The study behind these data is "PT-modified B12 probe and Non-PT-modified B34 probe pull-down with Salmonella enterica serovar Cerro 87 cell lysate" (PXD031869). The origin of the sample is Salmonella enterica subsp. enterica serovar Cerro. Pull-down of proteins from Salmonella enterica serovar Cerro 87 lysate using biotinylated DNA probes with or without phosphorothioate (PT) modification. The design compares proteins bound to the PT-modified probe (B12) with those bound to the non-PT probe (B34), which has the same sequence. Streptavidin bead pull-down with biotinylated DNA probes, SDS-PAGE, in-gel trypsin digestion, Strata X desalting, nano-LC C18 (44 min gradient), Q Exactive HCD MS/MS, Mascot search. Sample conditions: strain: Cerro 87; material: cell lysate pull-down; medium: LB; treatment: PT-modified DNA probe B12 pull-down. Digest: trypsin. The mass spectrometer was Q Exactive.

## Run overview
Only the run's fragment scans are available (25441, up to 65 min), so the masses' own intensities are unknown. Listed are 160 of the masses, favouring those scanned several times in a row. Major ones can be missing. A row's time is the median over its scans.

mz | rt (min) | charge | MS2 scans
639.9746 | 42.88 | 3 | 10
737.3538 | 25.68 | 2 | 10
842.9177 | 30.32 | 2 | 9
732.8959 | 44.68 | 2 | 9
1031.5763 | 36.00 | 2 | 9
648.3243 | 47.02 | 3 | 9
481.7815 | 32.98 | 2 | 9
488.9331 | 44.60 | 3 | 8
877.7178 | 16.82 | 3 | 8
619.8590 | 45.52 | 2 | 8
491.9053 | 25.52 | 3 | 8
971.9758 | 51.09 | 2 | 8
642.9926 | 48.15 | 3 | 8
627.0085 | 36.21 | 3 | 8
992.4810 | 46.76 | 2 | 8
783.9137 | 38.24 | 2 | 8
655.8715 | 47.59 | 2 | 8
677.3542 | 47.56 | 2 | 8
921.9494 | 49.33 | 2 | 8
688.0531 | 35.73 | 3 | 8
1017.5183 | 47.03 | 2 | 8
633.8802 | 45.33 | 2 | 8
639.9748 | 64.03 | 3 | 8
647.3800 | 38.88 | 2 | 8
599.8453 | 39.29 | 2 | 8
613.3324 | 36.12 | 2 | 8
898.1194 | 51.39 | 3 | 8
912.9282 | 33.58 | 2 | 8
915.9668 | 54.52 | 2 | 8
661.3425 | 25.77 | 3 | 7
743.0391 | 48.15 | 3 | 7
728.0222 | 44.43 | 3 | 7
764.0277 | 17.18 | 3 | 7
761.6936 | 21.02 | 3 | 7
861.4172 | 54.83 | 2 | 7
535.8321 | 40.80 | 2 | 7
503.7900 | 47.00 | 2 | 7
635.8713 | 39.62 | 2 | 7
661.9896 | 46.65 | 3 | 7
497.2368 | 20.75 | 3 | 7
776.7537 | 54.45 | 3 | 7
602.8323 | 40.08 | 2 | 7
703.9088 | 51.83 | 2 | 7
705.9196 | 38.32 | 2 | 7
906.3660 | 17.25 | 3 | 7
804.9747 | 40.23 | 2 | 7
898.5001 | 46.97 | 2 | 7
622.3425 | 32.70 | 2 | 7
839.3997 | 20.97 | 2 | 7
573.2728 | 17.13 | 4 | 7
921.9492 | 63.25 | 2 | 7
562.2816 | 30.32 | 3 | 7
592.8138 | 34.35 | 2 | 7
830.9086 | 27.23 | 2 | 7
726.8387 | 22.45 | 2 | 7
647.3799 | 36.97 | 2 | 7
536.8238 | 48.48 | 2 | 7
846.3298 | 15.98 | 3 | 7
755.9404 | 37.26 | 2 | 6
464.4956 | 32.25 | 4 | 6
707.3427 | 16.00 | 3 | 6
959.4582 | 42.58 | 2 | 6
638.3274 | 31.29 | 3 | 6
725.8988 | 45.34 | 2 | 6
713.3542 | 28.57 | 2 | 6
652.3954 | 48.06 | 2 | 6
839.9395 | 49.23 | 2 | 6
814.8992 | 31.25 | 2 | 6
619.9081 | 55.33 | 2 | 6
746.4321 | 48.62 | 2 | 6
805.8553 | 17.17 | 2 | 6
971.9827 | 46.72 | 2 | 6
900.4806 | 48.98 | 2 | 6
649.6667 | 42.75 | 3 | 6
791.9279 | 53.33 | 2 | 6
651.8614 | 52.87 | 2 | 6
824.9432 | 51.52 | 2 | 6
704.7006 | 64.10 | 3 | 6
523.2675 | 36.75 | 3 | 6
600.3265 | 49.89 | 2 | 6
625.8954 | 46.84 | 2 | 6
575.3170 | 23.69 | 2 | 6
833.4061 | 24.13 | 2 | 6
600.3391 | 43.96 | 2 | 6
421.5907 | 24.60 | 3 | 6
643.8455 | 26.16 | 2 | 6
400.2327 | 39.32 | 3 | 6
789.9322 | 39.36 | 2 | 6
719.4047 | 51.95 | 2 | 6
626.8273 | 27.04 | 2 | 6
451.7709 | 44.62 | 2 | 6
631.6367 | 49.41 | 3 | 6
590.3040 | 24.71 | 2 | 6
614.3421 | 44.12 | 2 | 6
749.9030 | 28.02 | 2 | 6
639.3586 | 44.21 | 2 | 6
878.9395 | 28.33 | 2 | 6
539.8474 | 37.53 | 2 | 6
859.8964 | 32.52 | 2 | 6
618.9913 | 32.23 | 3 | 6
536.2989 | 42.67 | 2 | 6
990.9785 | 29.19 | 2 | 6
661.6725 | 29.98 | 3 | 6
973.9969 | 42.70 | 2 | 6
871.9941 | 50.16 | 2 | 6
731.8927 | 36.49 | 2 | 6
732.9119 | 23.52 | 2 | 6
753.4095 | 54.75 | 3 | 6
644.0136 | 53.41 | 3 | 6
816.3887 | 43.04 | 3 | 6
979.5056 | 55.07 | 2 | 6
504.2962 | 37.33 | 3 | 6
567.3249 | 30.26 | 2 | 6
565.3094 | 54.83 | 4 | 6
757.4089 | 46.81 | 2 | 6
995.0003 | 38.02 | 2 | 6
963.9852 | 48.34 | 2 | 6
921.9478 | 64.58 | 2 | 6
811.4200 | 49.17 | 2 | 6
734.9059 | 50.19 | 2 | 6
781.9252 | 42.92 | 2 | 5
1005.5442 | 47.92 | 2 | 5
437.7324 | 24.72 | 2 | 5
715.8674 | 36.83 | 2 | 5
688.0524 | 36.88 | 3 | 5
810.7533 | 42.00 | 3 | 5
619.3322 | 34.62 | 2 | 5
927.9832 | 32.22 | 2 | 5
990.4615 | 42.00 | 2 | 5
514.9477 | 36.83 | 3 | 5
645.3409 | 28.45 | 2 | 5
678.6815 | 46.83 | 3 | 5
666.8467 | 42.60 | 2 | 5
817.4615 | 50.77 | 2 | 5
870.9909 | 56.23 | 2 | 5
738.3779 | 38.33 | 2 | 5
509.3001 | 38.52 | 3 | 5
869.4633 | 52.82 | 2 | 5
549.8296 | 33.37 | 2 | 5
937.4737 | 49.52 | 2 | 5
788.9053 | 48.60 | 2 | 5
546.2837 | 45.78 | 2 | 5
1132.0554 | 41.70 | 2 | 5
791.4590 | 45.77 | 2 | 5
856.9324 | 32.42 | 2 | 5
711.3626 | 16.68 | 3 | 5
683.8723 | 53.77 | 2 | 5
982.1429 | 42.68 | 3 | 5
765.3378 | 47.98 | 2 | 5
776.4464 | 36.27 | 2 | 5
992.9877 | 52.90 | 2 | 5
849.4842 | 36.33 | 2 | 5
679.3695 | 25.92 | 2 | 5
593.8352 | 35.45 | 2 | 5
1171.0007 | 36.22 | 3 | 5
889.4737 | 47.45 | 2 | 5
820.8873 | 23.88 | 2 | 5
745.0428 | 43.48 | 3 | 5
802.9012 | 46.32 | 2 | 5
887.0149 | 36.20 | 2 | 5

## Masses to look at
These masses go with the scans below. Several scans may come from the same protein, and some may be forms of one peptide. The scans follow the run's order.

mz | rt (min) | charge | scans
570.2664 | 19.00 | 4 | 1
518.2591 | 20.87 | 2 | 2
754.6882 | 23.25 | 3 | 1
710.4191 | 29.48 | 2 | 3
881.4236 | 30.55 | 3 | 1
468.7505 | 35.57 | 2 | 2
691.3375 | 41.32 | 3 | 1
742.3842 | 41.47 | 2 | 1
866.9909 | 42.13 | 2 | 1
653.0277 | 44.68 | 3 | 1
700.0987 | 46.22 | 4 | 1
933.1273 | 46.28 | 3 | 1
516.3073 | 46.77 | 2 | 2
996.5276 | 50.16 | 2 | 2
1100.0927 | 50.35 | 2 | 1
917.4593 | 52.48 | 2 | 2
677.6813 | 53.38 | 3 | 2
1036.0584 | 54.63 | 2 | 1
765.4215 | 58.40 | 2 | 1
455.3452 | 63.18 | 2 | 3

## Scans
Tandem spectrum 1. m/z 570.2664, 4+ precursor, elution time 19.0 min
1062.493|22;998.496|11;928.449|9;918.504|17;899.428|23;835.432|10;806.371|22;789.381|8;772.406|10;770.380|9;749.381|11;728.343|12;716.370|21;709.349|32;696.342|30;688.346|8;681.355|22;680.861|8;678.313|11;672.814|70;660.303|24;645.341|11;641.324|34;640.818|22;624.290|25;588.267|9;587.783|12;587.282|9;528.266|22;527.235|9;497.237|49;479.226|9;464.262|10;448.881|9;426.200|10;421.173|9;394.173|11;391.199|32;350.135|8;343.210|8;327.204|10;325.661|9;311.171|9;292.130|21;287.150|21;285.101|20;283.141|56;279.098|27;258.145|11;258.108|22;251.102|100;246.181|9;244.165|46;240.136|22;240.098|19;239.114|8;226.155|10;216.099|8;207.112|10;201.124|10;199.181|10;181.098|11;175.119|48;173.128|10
Peak identities: 244.165 [y2 +PK]; 391.199 [y3 +M(ox)]; 528.266 [y4 +H]; 770.380 [y6 +EI]; 899.428 [y7 +E]; 1062.493 [y8 +Y]; 624.290 [y10++ +GQ]; 672.814 [y11++ +P]; 448.881 [y11+++]; 258.145 [b2 +EK]; 678.313 [b6]; 806.371 [b7 +Q]; 226.155 [y2-H2O]; 327.204 [y3-CH4SO]; 464.262 [y4-CH4SO]; 835.432 [y7-CH4SO]; 998.496 [y8-CH4SO]; 640.818 [y11-CH4SO++]; 728.343 [y12-NH3++]; 240.136 [b2-H2O]; 426.200 [b4-H2O]; 497.237 [b5-H2O]; 660.303 [b6-H2O]; 240.098 [int GEA-H2O]; 258.108 [int GEA]; 283.141 [int QPG]; 421.173 [int QYE]; 641.324 [y11-CH4SO++ iso1]
Sequence: EKGEAYQQPGQYEEIHM(ox)PK (99%)

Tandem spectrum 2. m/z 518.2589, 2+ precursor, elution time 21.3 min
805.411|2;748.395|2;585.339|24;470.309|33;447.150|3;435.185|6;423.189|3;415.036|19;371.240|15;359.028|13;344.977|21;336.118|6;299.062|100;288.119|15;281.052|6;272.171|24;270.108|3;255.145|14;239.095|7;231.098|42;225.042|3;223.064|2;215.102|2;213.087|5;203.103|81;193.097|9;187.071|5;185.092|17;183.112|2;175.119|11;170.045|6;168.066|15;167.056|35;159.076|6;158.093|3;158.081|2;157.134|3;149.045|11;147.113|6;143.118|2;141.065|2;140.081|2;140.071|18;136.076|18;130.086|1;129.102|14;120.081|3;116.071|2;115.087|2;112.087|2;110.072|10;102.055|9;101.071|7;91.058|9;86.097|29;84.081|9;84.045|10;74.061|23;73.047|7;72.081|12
Peak identities: 175.119 [y1 +R]; 272.171 [y2 +P]; 371.240 [y3 +V]; 470.309 [y4 +V]; 585.339 [y5 +D]; 748.395 [y6 +Y]; 805.411 [y7 +G]; 231.098 [b2 +TE]; 288.119 [b3 +G]; 158.093 [y1-NH3]; 255.145 [y2-NH3]; 213.087 [b2-H2O]; 270.108 [b3-H2O]; 74.061 [a1]; 203.103 [a2]; 159.076 [int EG-CO]; 187.071 [int EG]; 215.102 [int DV]; 336.118 [int GYD]; 435.185 [int GYDV]; 72.081 [imm. V]; 84.045 [imm. E-H2O]; 102.055 [imm. E]; 112.087 [imm. R-NH3]; 136.076 [imm. Y]
Sequence: TEGYDVVPR (99%)

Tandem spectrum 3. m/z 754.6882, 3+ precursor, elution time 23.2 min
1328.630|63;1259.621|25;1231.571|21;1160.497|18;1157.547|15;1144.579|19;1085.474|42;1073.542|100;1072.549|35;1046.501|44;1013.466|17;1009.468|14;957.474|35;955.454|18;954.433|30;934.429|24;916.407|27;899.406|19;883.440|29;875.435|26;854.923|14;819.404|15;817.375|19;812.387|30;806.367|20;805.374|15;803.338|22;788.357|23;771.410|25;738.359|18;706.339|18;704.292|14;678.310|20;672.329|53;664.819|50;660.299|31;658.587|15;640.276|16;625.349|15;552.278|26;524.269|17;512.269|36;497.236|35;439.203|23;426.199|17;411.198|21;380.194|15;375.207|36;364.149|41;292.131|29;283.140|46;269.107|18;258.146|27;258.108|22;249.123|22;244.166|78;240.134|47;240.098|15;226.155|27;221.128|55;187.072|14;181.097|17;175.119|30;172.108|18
Compared with scan 1, this peptide measures about 15.99 Da lighter. Recurring here: that scan's b2, b6, b7 and y2. Shifted by that mass, divided by the ion's charge: scan 1's y3 to 375.207, y4 to 512.269, y7 to 883.440, y8 to 1046.501, y11++ to 664.819.
Peak identities: 244.166 [y2 +PK]; 375.207 [y3 +M]; 512.269 [y4 +H]; 625.349 [y5 +I]; 883.440 [y7 +EE]; 1046.501 [y8 +Y]; 1231.571 [y10 +GQ]; 1328.630 [y11 +P]; 664.819 [y11++]; 258.146 [b2 +EK]; 678.310 [b6]; 806.367 [b7 +Q]; 934.429 [b8 +Q]; 226.155 [y2-H2O]; 240.134 [b2-H2O]; 426.199 [b4-H2O]; 497.236 [b5-H2O]; 249.123 [b5-H2O++]; 660.299 [b6-H2O]; 788.357 [b7-H2O]; 916.407 [b8-H2O]; 1013.466 [b9-H2O]; 240.098 [int GEA-H2O]; 258.108 [int GEA]; 283.140 [int QPG]; 364.149 [int EAY]; 380.194 [int EIH]; 411.198 [int QQPG]; 704.292 [int PGQYEE]
Sequence: EKGEAYQQPGQYEEIHMPK (99%)

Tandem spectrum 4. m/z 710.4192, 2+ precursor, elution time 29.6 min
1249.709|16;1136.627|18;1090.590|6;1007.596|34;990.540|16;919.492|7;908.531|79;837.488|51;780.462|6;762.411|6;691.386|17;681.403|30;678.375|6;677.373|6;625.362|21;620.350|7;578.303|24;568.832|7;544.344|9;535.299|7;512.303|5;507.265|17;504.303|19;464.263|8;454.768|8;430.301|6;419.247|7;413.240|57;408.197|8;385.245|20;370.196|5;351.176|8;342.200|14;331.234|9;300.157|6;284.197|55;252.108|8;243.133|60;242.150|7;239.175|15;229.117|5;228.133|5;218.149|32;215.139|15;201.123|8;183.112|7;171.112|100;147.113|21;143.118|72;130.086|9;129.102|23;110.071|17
Peak identities: 147.113 [y1 +K]; 218.149 [y2 +A]; 331.234 [y3 +L]; 430.301 [y4 +V]; 544.344 [y5 +N]; 681.403 [y6 +H]; 780.462 [y7 +V]; 837.488 [y8 +G]; 419.247 [y8++]; 908.531 [y9 +A]; 454.768 [y9++]; 1007.596 [y10 +V]; 504.303 [y10++]; 1136.627 [y11 +E]; 568.832 [y11++]; 1249.709 [y12 +L]; 625.362 [y12++]; 171.112 [b2 +AV]; 284.197 [b3 +L]; 413.240 [b4 +E]; 512.303 [b5 +V]; 990.540 [b10]; 129.102 [y1-H2O]; 130.086 [y1-NH3]; 201.123 [y2-NH3]; 143.118 [a2]; 385.245 [a4]; 215.139 [int LE-CO]; 228.133 [int VAG]; 229.117 [int EV]; 243.133 [int LE]; 252.108 [int HN]; 300.157 [int EVA]; 342.200 [int VLE]; 351.176 [int VHN]; 408.197 [int GVHN]; 464.263 [int HNVL]; 110.071 [imm. H]
Sequence: AVLEVAGVHNVLAK (99%)

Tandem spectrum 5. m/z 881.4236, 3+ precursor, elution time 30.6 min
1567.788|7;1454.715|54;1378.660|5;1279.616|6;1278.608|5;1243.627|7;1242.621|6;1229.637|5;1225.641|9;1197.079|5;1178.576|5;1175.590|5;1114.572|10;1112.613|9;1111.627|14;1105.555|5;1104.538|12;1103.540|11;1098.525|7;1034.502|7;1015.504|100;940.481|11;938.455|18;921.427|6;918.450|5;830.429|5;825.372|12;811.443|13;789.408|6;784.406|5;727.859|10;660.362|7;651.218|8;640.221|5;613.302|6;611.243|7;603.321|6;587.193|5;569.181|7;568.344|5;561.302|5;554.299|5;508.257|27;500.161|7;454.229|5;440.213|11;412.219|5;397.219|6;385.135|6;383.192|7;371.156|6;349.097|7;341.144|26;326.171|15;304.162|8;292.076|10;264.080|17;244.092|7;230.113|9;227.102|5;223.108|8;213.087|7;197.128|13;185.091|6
Peak identities: 304.162 [y2 +ER]; 561.302 [y4 +KE]; 660.362 [y5 +V]; 789.408 [y6 +E]; 918.450 [y7 +E]; 1015.504 [y8 +P]; 508.257 [y8++]; 1114.572 [y9 +V]; 1242.621 [y10 +Q]; 1454.715 [y12 +PD]; 727.859 [y12++]; 1567.788 [y13 +L]; 784.406 [y13++]; 1098.525 [y20++]; 613.302 [y10-NH3++]; 223.108 [a2]; 185.091 [int SP]; 197.128 [int PV]; 213.087 [int PD]; 227.102 [int PE]; 244.092 [int NE]; 326.171 [int PVE]; 341.144 [int PDQ]; 383.192 [int PVEG]; 440.213 [int PDQV]; 454.229 [int NELP]; 1243.627 [y10 iso1]
Sequence: YSPVEGAGANELPDQVPEEVKEER (99%)

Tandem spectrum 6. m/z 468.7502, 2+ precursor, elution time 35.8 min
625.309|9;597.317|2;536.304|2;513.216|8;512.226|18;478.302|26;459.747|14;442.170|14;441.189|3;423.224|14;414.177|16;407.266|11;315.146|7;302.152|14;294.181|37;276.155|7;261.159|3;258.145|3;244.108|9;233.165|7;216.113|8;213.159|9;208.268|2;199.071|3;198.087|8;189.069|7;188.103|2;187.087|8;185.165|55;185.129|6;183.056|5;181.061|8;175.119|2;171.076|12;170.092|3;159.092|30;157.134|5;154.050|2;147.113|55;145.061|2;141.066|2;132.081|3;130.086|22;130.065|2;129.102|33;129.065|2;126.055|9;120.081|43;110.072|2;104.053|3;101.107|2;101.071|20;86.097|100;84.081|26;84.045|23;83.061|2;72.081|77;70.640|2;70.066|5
Peak identities: 147.113 [y1 +K]; 294.181 [y2 +F]; 407.266 [y3 +L]; 478.302 [y4 +A]; 129.102 [y1-H2O]; 130.086 [y1-NH3]; 198.087 [b2-H2O]; 199.071 [b2-NH3]; 441.189 [b4-H2O]; 442.170 [b4-NH3]; 512.226 [b5-H2O]; 513.216 [b5-NH3]; 625.309 [b6-H2O]; 101.071 [a1]; 188.103 [a2]; 459.747 [precursor-H2O++]; 145.061 [int SG]; 157.134 [int AL-CO]; 185.129 [int AL]; 216.113 [int GW-CO]; 233.165 [int LF-CO]; 244.108 [int GW]; 261.159 [int LF]; 315.146 [int GWA]; 84.045 [imm. Q-NH3]; 84.081 [imm. K-NH3]; 86.097 [imm. L/I]; 101.107 [imm. K]; 120.081 [imm. F]; 159.092 [imm. W]
Sequence: QSGWALFK (80%)

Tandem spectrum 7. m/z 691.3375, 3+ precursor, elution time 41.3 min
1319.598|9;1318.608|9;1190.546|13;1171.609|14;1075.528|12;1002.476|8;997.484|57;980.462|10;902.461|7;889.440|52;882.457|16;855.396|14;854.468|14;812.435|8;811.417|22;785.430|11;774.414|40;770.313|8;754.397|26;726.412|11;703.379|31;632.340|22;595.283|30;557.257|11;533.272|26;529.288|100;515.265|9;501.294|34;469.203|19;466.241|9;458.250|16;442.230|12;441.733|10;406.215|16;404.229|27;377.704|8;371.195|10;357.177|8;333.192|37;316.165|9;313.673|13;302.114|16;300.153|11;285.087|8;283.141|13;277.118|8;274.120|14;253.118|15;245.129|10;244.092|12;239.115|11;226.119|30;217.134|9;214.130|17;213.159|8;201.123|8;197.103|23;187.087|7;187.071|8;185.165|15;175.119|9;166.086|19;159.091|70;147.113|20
Peak identities: no assignments
Sequence: no reliable match

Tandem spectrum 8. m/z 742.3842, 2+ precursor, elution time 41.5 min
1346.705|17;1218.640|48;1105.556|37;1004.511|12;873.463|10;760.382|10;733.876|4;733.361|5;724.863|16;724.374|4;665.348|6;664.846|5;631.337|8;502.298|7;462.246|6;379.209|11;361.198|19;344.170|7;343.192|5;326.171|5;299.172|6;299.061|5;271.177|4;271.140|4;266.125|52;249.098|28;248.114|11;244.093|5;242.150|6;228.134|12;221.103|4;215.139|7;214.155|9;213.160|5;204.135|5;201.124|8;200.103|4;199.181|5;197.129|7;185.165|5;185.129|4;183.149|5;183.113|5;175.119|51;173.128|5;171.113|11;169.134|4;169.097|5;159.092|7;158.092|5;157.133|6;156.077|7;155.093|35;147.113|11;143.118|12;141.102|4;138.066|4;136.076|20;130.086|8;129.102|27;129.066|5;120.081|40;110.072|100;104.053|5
Peak identities: 175.119 [y1 +R]; 502.298 [y4 +VLD]; 631.337 [y5 +E]; 760.382 [y6 +E]; 873.463 [y7 +L]; 1004.511 [y8 +M]; 1105.556 [y9 +T]; 1218.640 [y10 +I]; 1346.705 [y11 +Q]; 266.125 [b2 +HQ]; 379.209 [b3 +I]; 724.374 [b6 +TML]; 158.092 [y1-NH3]; 664.846 [y11-H2O++]; 248.114 [b2-H2O]; 249.098 [b2-NH3]; 361.198 [b3-H2O]; 462.246 [b4-H2O]; 733.876 [precursor-NH3++]; 185.165 [int VL-CO]; 197.129 [int IT-H2O]; 213.160 [int VL]; 214.155 [int QI-CO]; 215.139 [int IT]; 242.150 [int QI]; 104.053 [imm. M]; 110.072 [imm. H]; 665.348 [y11-H2O++ iso1]
Sequence: HQITMLEEVLDR (99%)

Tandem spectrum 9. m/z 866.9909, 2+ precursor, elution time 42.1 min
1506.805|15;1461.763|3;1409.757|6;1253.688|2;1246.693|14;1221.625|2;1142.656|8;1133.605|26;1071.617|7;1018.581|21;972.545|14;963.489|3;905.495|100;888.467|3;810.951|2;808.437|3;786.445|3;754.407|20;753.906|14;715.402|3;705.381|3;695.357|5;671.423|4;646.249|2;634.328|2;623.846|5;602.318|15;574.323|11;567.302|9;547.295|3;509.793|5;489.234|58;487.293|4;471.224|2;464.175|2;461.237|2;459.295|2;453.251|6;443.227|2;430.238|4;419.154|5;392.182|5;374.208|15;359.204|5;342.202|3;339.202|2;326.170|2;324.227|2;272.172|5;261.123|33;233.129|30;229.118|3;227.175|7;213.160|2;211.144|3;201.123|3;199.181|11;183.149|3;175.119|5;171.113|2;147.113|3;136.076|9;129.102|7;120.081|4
Peak identities: 175.119 [y1 +R]; 272.172 [y2 +P]; 359.204 [y3 +S]; 430.238 [y4 +A]; 567.302 [y5 +H]; 695.357 [y6 +Q]; 808.437 [y7 +L]; 905.495 [y8 +P]; 453.251 [y8++]; 1018.581 [y9 +I]; 509.793 [y9++]; 1133.605 [y10 +D]; 1246.693 [y11 +L]; 623.846 [y11++]; 1409.757 [y12 +Y]; 705.381 [y12++]; 1506.805 [y13 +P]; 753.906 [y13++]; 227.175 [b2 +IL]; 324.227 [b3 +P]; 487.293 [b4 +Y]; 715.402 [b6 +LD]; 888.467 [y8-NH3]; 199.181 [a2]; 459.295 [a4]; 183.149 [int LP-CO]; 201.123 [int LD-CO]; 211.144 [int LP]; 229.118 [int LD]; 233.129 [int PY-CO]; 261.123 [int PY]; 326.170 [int DIP]; 339.202 [int PLQ]; 342.202 [int LDI]; 374.208 [int LPY]; 392.182 [int YLD]; 489.234 [int PYLD]; 547.295 [int PLQHA]; 602.318 [int PYLDI]; 634.328 [int PLQHAS]; 136.076 [imm. Y]; 754.407 [y13++ iso1]
Sequence: ILPYLDIPLQHASPR (99%)

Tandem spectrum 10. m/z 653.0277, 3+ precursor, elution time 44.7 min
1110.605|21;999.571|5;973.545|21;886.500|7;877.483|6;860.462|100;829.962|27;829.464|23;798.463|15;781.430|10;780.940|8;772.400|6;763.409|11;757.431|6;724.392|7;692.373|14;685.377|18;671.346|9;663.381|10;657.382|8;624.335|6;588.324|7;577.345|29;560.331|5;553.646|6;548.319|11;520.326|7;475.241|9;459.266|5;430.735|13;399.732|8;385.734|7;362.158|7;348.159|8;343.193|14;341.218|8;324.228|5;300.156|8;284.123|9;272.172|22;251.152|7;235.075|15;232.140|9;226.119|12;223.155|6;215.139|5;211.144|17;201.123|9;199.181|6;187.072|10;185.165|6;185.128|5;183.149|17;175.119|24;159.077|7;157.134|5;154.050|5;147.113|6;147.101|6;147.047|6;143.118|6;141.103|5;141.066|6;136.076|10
Peak identities: 175.119 [y1 +R]; 577.345 [y5]; 692.373 [y6 +D]; 763.409 [y7 +A]; 860.462 [y8 +P]; 430.735 [y8++]; 973.545 [y9 +L]; 1110.605 [y10 +H]; 624.335 [y11++ +H]; 724.392 [y13++ +LS]; 780.940 [y14++ +L]; 829.464 [y15++ +P]; 187.072 [b2 +AD]; 300.156 [b3 +L]; 877.483 [y16-NH3++]; 159.077 [a2]; 157.134 [int AL-CO]; 183.149 [int LP-CO]; 185.128 [int AL]; 201.123 [int LS]; 211.144 [int LP]; 223.155 [int HL-CO]; 251.152 [int HL]; 284.123 [int PAD]; 324.228 [int LPL]; 362.158 [int SHH]; 475.241 [int LSHH]; 548.319 [int PLLSH]; 685.377 [int PLLSHH]; 829.962 [y15++ iso1]
Sequence: ADLPLLSHHLPADFAALR (99%)

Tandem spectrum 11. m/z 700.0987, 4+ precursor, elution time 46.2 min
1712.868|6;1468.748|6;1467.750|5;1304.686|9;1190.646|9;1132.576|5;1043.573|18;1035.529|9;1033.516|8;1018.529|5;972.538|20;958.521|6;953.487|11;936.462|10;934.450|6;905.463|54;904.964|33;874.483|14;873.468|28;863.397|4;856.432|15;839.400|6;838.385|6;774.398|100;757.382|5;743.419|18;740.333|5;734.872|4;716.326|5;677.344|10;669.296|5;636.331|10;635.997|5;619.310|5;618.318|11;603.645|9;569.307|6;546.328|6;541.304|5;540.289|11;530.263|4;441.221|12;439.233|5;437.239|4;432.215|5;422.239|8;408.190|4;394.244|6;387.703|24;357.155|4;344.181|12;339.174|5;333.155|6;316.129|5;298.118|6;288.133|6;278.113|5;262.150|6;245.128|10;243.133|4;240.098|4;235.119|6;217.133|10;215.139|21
Peak identities: 441.221 [y3 +HER]; 540.289 [y4 +V]; 677.344 [y5 +H]; 339.174 [y5++]; 774.398 [y6 +P]; 387.703 [y6++]; 873.468 [y7 +V]; 437.239 [y7++]; 972.538 [y8 +V]; 1043.573 [y9 +A]; 1190.646 [y10 +F]; 1304.686 [y11 +N]; 1467.750 [y12 +Y]; 856.432 [y14++ +PF]; 904.964 [y15++ +P]; 603.645 [y15+++]; 953.487 [y16++ +P]; 635.997 [y16+++]; 215.139 [b2 +TL]; 344.181 [b3 +E]; 530.263 [b4 +W]; 757.382 [y6-NH3]; 217.133 [int PF-CO]; 235.119 [int PH]; 243.133 [int LE]; 245.128 [int PF]; 278.113 [int YN]; 288.133 [int EW-CO]; 298.118 [int EW-H2O]; 316.129 [int EW]; 333.155 [int NFA]; 408.190 [int PFY]; 439.233 [int PPPF]; 636.331 [y16+++ iso1]; 905.463 [y15++ iso1]; 1468.748 [y12 iso1]
Sequence: TLEWSTSSPPPFYNFAVVPHVHER (99%)

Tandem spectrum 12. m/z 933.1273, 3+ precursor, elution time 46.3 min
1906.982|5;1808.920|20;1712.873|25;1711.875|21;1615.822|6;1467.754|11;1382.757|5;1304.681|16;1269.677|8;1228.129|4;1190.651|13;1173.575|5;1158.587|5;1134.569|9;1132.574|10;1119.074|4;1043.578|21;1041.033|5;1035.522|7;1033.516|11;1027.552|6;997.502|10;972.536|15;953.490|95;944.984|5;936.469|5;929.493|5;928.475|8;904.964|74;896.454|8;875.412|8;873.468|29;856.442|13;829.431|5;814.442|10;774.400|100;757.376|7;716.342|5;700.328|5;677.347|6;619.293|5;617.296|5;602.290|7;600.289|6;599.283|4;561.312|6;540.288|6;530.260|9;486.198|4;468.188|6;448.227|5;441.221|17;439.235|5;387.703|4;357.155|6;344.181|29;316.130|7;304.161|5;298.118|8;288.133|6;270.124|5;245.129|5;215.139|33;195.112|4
Same neutral mass as scan 11, at another charge and at about the same time. The peaks in common include that scan's y8, y9, y10, y11, y12, y14++, y15++ and y16++.
Peak identities: 304.161 [y2 +ER]; 441.221 [y3 +H]; 540.288 [y4 +V]; 677.347 [y5 +H]; 774.400 [y6 +P]; 387.703 [y6++]; 873.468 [y7 +V]; 972.536 [y8 +V]; 1043.578 [y9 +A]; 1190.651 [y10 +F]; 1304.681 [y11 +N]; 1467.754 [y12 +Y]; 1711.875 [y14 +PF]; 856.442 [y14++]; 1808.920 [y15 +P]; 904.964 [y15++]; 953.490 [y16++ +P]; 1134.569 [y20++]; 215.139 [b2 +TL]; 344.181 [b3 +E]; 530.260 [b4 +W]; 617.296 [b5 +S]; 757.376 [y6-NH3]; 896.454 [y15-NH3++]; 944.984 [y16-NH3++]; 599.283 [b5-H2O]; 700.328 [b6-H2O]; 195.112 [int PP]; 245.129 [int PF]; 288.133 [int EW-CO]; 298.118 [int EW-H2O]; 316.130 [int EW]; 439.235 [int PPPF]; 600.289 [int PHVHE]; 716.342 [int PPPFYN]; 1712.873 [y14 iso1]
Sequence: TLEWSTSSPPPFYNFAVVPHVHER (99%)

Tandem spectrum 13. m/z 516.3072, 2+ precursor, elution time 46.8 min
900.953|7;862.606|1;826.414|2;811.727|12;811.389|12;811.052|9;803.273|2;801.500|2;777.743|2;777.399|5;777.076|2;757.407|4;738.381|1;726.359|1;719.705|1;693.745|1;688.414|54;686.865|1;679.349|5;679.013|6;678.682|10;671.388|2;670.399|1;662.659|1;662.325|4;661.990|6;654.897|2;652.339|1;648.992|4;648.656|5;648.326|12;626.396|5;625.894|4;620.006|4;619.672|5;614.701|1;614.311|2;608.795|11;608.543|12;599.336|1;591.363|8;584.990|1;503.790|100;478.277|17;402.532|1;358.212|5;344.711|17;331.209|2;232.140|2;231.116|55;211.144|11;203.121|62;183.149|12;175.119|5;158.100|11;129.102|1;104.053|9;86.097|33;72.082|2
Peak identities: no assignments
Sequence: none found

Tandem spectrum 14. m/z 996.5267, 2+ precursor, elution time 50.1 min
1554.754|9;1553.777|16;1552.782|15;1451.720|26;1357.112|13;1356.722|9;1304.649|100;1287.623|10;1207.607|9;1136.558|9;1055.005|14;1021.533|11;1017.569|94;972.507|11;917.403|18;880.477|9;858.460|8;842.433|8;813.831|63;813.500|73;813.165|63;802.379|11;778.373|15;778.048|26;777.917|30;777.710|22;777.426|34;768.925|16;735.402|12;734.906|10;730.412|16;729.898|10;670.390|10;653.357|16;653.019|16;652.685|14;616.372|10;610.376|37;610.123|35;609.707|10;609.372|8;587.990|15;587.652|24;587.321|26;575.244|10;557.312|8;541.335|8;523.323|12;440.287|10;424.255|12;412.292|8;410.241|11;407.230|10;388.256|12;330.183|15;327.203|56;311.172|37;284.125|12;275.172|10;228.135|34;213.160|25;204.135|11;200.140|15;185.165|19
Peak identities: no assignments
Sequence: unknown

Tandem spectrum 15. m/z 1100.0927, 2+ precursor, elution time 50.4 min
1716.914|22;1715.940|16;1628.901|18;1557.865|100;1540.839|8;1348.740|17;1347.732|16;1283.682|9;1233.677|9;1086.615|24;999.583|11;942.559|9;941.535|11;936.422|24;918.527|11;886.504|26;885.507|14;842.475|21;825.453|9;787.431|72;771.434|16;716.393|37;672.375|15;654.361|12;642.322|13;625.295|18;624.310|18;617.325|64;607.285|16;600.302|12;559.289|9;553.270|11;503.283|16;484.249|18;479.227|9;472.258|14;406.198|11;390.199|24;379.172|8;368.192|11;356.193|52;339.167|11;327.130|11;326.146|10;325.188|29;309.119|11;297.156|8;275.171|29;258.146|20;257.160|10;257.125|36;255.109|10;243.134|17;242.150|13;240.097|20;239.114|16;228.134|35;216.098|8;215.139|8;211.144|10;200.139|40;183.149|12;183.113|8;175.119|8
Peak identities: 275.171 [y2 +QK]; 390.199 [y3 +D]; 503.283 [y4 +L]; 617.325 [y5 +N]; 716.393 [y6 +V]; 787.431 [y7 +A]; 886.504 [y8 +V]; 999.583 [y9 +L]; 1086.615 [y10 +S]; 1233.677 [y11 +F]; 1347.732 [y12 +N]; 1557.865 [y14 +PI]; 1628.901 [y15 +A]; 1715.940 [y16 +S]; 228.134 [b2 +NL]; 356.193 [b3 +Q]; 484.249 [b4 +Q]; 642.322 [b6 +SA]; 257.160 [y2-H2O]; 258.146 [y2-NH3]; 600.302 [y5-NH3]; 1540.839 [y14-NH3]; 339.167 [b3-NH3]; 553.270 [b5-H2O]; 624.310 [b6-H2O]; 625.295 [b6-NH3]; 200.139 [a2]; 183.149 [int PI-CO]; 211.144 [int PI]; 216.098 [int QS]; 242.150 [int LQ]; 257.125 [int QQ]; 325.188 [int PIN]; 472.258 [int PINF]; 559.289 [int PINFS]; 672.375 [int PINFSL]; 1348.740 [y12 iso1]
Sequence: NLQQSAPINFSLVAVNLDQK (99%)

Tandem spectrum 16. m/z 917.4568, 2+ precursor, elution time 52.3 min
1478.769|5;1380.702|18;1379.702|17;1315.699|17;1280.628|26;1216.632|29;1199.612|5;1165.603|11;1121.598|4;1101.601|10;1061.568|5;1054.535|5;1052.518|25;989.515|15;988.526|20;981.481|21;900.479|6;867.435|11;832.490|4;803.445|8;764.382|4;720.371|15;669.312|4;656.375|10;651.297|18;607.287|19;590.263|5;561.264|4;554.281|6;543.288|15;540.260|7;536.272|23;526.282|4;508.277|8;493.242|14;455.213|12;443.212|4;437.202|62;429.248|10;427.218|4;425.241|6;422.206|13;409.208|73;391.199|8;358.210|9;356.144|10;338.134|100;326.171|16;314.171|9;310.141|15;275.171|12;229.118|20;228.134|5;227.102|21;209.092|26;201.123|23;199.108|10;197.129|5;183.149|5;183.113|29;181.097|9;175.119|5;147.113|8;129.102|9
Peak identities: no assignments
Sequence: no confident match

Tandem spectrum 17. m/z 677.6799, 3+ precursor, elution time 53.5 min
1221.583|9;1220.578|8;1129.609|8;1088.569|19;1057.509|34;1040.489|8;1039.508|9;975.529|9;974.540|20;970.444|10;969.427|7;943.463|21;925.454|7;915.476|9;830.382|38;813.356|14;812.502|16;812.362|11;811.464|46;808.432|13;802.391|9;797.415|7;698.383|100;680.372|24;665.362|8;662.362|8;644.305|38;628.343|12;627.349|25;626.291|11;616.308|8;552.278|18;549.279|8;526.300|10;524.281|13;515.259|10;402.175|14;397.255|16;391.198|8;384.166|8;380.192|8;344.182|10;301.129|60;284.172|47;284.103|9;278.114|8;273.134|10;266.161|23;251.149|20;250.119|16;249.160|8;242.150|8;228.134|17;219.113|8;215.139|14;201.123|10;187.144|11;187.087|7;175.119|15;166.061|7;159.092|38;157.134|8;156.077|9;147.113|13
Peak identities: 147.113 [y1 +K]; 284.172 [y2 +H]; 397.255 [y3 +L]; 526.300 [y4 +E]; 627.349 [y5 +T]; 698.383 [y6 +A]; 811.464 [y7 +I]; 974.540 [y8 +Y]; 1088.569 [y9 +N]; 301.129 [b2 +YH]; 402.175 [b3 +T]; 515.259 [b4 +L]; 644.305 [b5 +E]; 830.382 [b6 +W]; 943.463 [b7 +L]; 1057.509 [b8 +N]; 1220.578 [b9 +Y]; 266.161 [y2-H2O]; 680.372 [y6-H2O]; 384.166 [b3-H2O]; 626.291 [b5-H2O]; 812.362 [b6-H2O]; 925.454 [b7-H2O]; 1039.508 [b8-H2O]; 1040.489 [b8-NH3]; 273.134 [a2]; 616.308 [a5]; 802.391 [a6]; 915.476 [a7]; 187.144 [int TL-CO]; 215.139 [int TL]; 228.134 [int LN]; 250.119 [int NY-CO]; 251.149 [int LH]; 278.114 [int NY]; 344.182 [int TLE]; 380.192 [int ELH]; 391.198 [int LNY]; 159.092 [imm. W]; 1221.583 [b9 iso1]
Sequence: YHTLEWLNYIATELHK (99%)

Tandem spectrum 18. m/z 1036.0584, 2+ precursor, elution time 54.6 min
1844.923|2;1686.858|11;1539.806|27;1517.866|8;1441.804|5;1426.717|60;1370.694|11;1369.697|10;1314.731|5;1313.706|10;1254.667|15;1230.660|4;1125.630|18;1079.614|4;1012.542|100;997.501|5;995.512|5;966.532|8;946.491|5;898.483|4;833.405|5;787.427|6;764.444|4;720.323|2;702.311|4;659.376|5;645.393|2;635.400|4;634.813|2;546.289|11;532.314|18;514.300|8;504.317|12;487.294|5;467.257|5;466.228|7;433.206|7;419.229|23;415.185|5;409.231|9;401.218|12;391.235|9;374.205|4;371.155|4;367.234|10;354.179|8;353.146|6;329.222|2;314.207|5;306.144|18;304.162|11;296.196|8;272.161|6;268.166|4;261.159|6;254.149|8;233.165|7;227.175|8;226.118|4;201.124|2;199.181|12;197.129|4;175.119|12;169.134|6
Peak identities: 175.119 [y1 +R]; 304.162 [y2 +E]; 433.206 [y3 +E]; 546.289 [y4 +L]; 659.376 [y5 +I]; 787.427 [y6 +Q]; 1012.542 [y8 +PQ]; 1125.630 [y9 +I]; 1254.667 [y10 +E]; 1369.697 [y11 +D]; 1426.717 [y12 +G]; 1539.806 [y13 +I]; 1686.858 [y14 +F]; 1844.923 [y16 +SA]; 227.175 [b2 +IL]; 314.207 [b3 +S]; 532.314 [b5 +AF]; 645.393 [b6 +I]; 946.491 [b9 +GDE]; 995.512 [y8-NH3]; 296.196 [b3-H2O]; 367.234 [b4-H2O]; 514.300 [b5-H2O]; 199.181 [a2]; 504.317 [a5]; 201.124 [int LS]; 226.118 [int PQ]; 233.165 [int FI-CO]; 254.149 [int LSA-H2O]; 261.159 [int FI]; 272.161 [int LSA]; 306.144 [int SAF]; 354.179 [int PQQ]; 415.185 [int IGDE]; 419.229 [int LSAF]; 1370.694 [y11 iso1]
Sequence: ILSAFIGDEIPQQILEER (99%)

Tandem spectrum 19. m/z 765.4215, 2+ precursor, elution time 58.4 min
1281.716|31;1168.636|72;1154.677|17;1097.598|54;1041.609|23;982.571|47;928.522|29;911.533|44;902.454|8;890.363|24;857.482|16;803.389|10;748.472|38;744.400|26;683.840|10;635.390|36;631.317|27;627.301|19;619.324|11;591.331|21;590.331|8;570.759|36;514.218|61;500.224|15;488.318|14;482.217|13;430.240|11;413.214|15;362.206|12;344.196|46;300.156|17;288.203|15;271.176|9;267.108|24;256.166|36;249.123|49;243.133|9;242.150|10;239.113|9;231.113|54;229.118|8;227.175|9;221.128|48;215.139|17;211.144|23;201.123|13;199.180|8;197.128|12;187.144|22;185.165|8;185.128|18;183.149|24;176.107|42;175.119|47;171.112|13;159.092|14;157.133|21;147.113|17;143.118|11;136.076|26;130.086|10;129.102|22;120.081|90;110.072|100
Peak identities: 175.119 [y1 +R]; 288.203 [y2 +L]; 488.318 [y4 +TV]; 635.390 [y5 +F]; 748.472 [y6 +L]; 911.533 [y7 +Y]; 982.571 [y8 +A]; 1097.598 [y9 +D]; 1168.636 [y10 +A]; 1281.716 [y11 +I]; 249.123 [b2 +FT]; 362.206 [b3 +I]; 271.176 [y2-NH3]; 231.113 [b2-H2O]; 344.196 [b3-H2O]; 221.128 [a2]; 157.133 [int IA-CO]; 185.128 [int IA]; 187.144 [int TI-CO]; 197.128 [int TI-H2O]; 201.123 [int TV]; 215.139 [int TI]; 300.156 [int IAD]; 120.081 [imm. F]; 136.076 [imm. Y]
Sequence: FTIADAYLFTVLR (50%); else FTLADAYLFTVLR (50%)
Further peaks fit a co-eluting peptide: HEFM(ox)TVEHLLLALLSNPSAR (3+, m/z 765.40): 267.108 [b2]; 430.240 [y4]; 631.317 [y6]; 744.400 [y7]; 857.482 [y8]; 928.522 [y9]; 1041.609 [y10]

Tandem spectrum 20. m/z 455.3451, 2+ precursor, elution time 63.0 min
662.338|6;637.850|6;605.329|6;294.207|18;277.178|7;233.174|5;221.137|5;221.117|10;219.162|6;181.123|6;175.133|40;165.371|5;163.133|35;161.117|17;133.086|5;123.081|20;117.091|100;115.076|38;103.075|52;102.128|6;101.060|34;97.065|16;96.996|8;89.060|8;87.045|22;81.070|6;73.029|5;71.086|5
Peak identities: no assignments
Sequence: no confident match

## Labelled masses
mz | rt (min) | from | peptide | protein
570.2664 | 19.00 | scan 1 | EKGEAYQQPGQYEEIHM(ox)PK | Cytochrome bo(3) ubiquinol oxidase subunit 1 (A0A2T9Q8K2)
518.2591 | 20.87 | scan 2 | TEGYDVVPR | rimO
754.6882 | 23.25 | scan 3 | EKGEAYQQPGQYEEIHMPK | Cytochrome bo(3) ubiquinol oxidase subunit 1 (A0A2T9Q8K2)
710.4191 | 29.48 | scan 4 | AVLEVAGVHNVLAK | rpsE
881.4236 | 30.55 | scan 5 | YSPVEGAGANELPDQVPEEVKEER | rimO
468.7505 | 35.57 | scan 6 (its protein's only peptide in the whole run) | QSGWALFK (uncertain) | Sugar porter family MFS transporter (A0A2T9QBG8), if the peptide is right (rests on one peptide)
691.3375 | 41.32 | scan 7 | unassigned | -
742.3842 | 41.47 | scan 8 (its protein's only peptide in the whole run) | HQITMLEEVLDR | Ferritin-like domain-containing protein (A0A2T9QFD5) (rests on one peptide)
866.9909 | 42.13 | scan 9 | ILPYLDIPLQHASPR | rimO
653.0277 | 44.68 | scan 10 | ADLPLLSHHLPADFAALR | thrC
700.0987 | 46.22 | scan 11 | TLEWSTSSPPPFYNFAVVPHVHER | Cytochrome bo(3) ubiquinol oxidase subunit 1 (A0A2T9Q8K2)
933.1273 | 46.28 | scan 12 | TLEWSTSSPPPFYNFAVVPHVHER | Cytochrome bo(3) ubiquinol oxidase subunit 1 (A0A2T9Q8K2)
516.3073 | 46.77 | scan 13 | unassigned | -
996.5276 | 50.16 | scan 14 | unassigned | -
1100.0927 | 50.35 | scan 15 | NLQQSAPINFSLVAVNLDQK | ttcA
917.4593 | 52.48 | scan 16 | unassigned | -
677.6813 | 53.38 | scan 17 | YHTLEWLNYIATELHK | gstA
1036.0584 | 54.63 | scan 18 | ILSAFIGDEIPQQILEER | thrC
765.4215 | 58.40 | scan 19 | FTIADAYLFTVLR (I or L uncertain) | gstA
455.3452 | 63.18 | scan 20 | unassigned | -

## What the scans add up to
- Scans 1, 3, 11 and 12: 2 peptides of Cytochrome bo(3) ubiquinol oxidase subunit 1 (A6E75_06655, A0A2T9Q8K2). These scans cover residues 538-561 and 569-587 of its 663 residues.
- Scans 2, 5 and 9: 3 peptides of Ribosomal protein uS12 methylthiotransferase RimO (rimO, Q8ZQM1). These scans cover residues 33-41, 256-270 and 336-359 of its 441 residues.
- Scans 10 and 18: 2 peptides of Threonine synthase (thrC, A0A2T9QDS3). These scans cover residues 58-75 and 404-421 of its 428 residues.
- Scans 17 and 19: 2 peptides of Glutathione transferase GstA (gstA, A0A2T9QER1). These scans cover residues 92-107 and 151-163 of its 201 residues.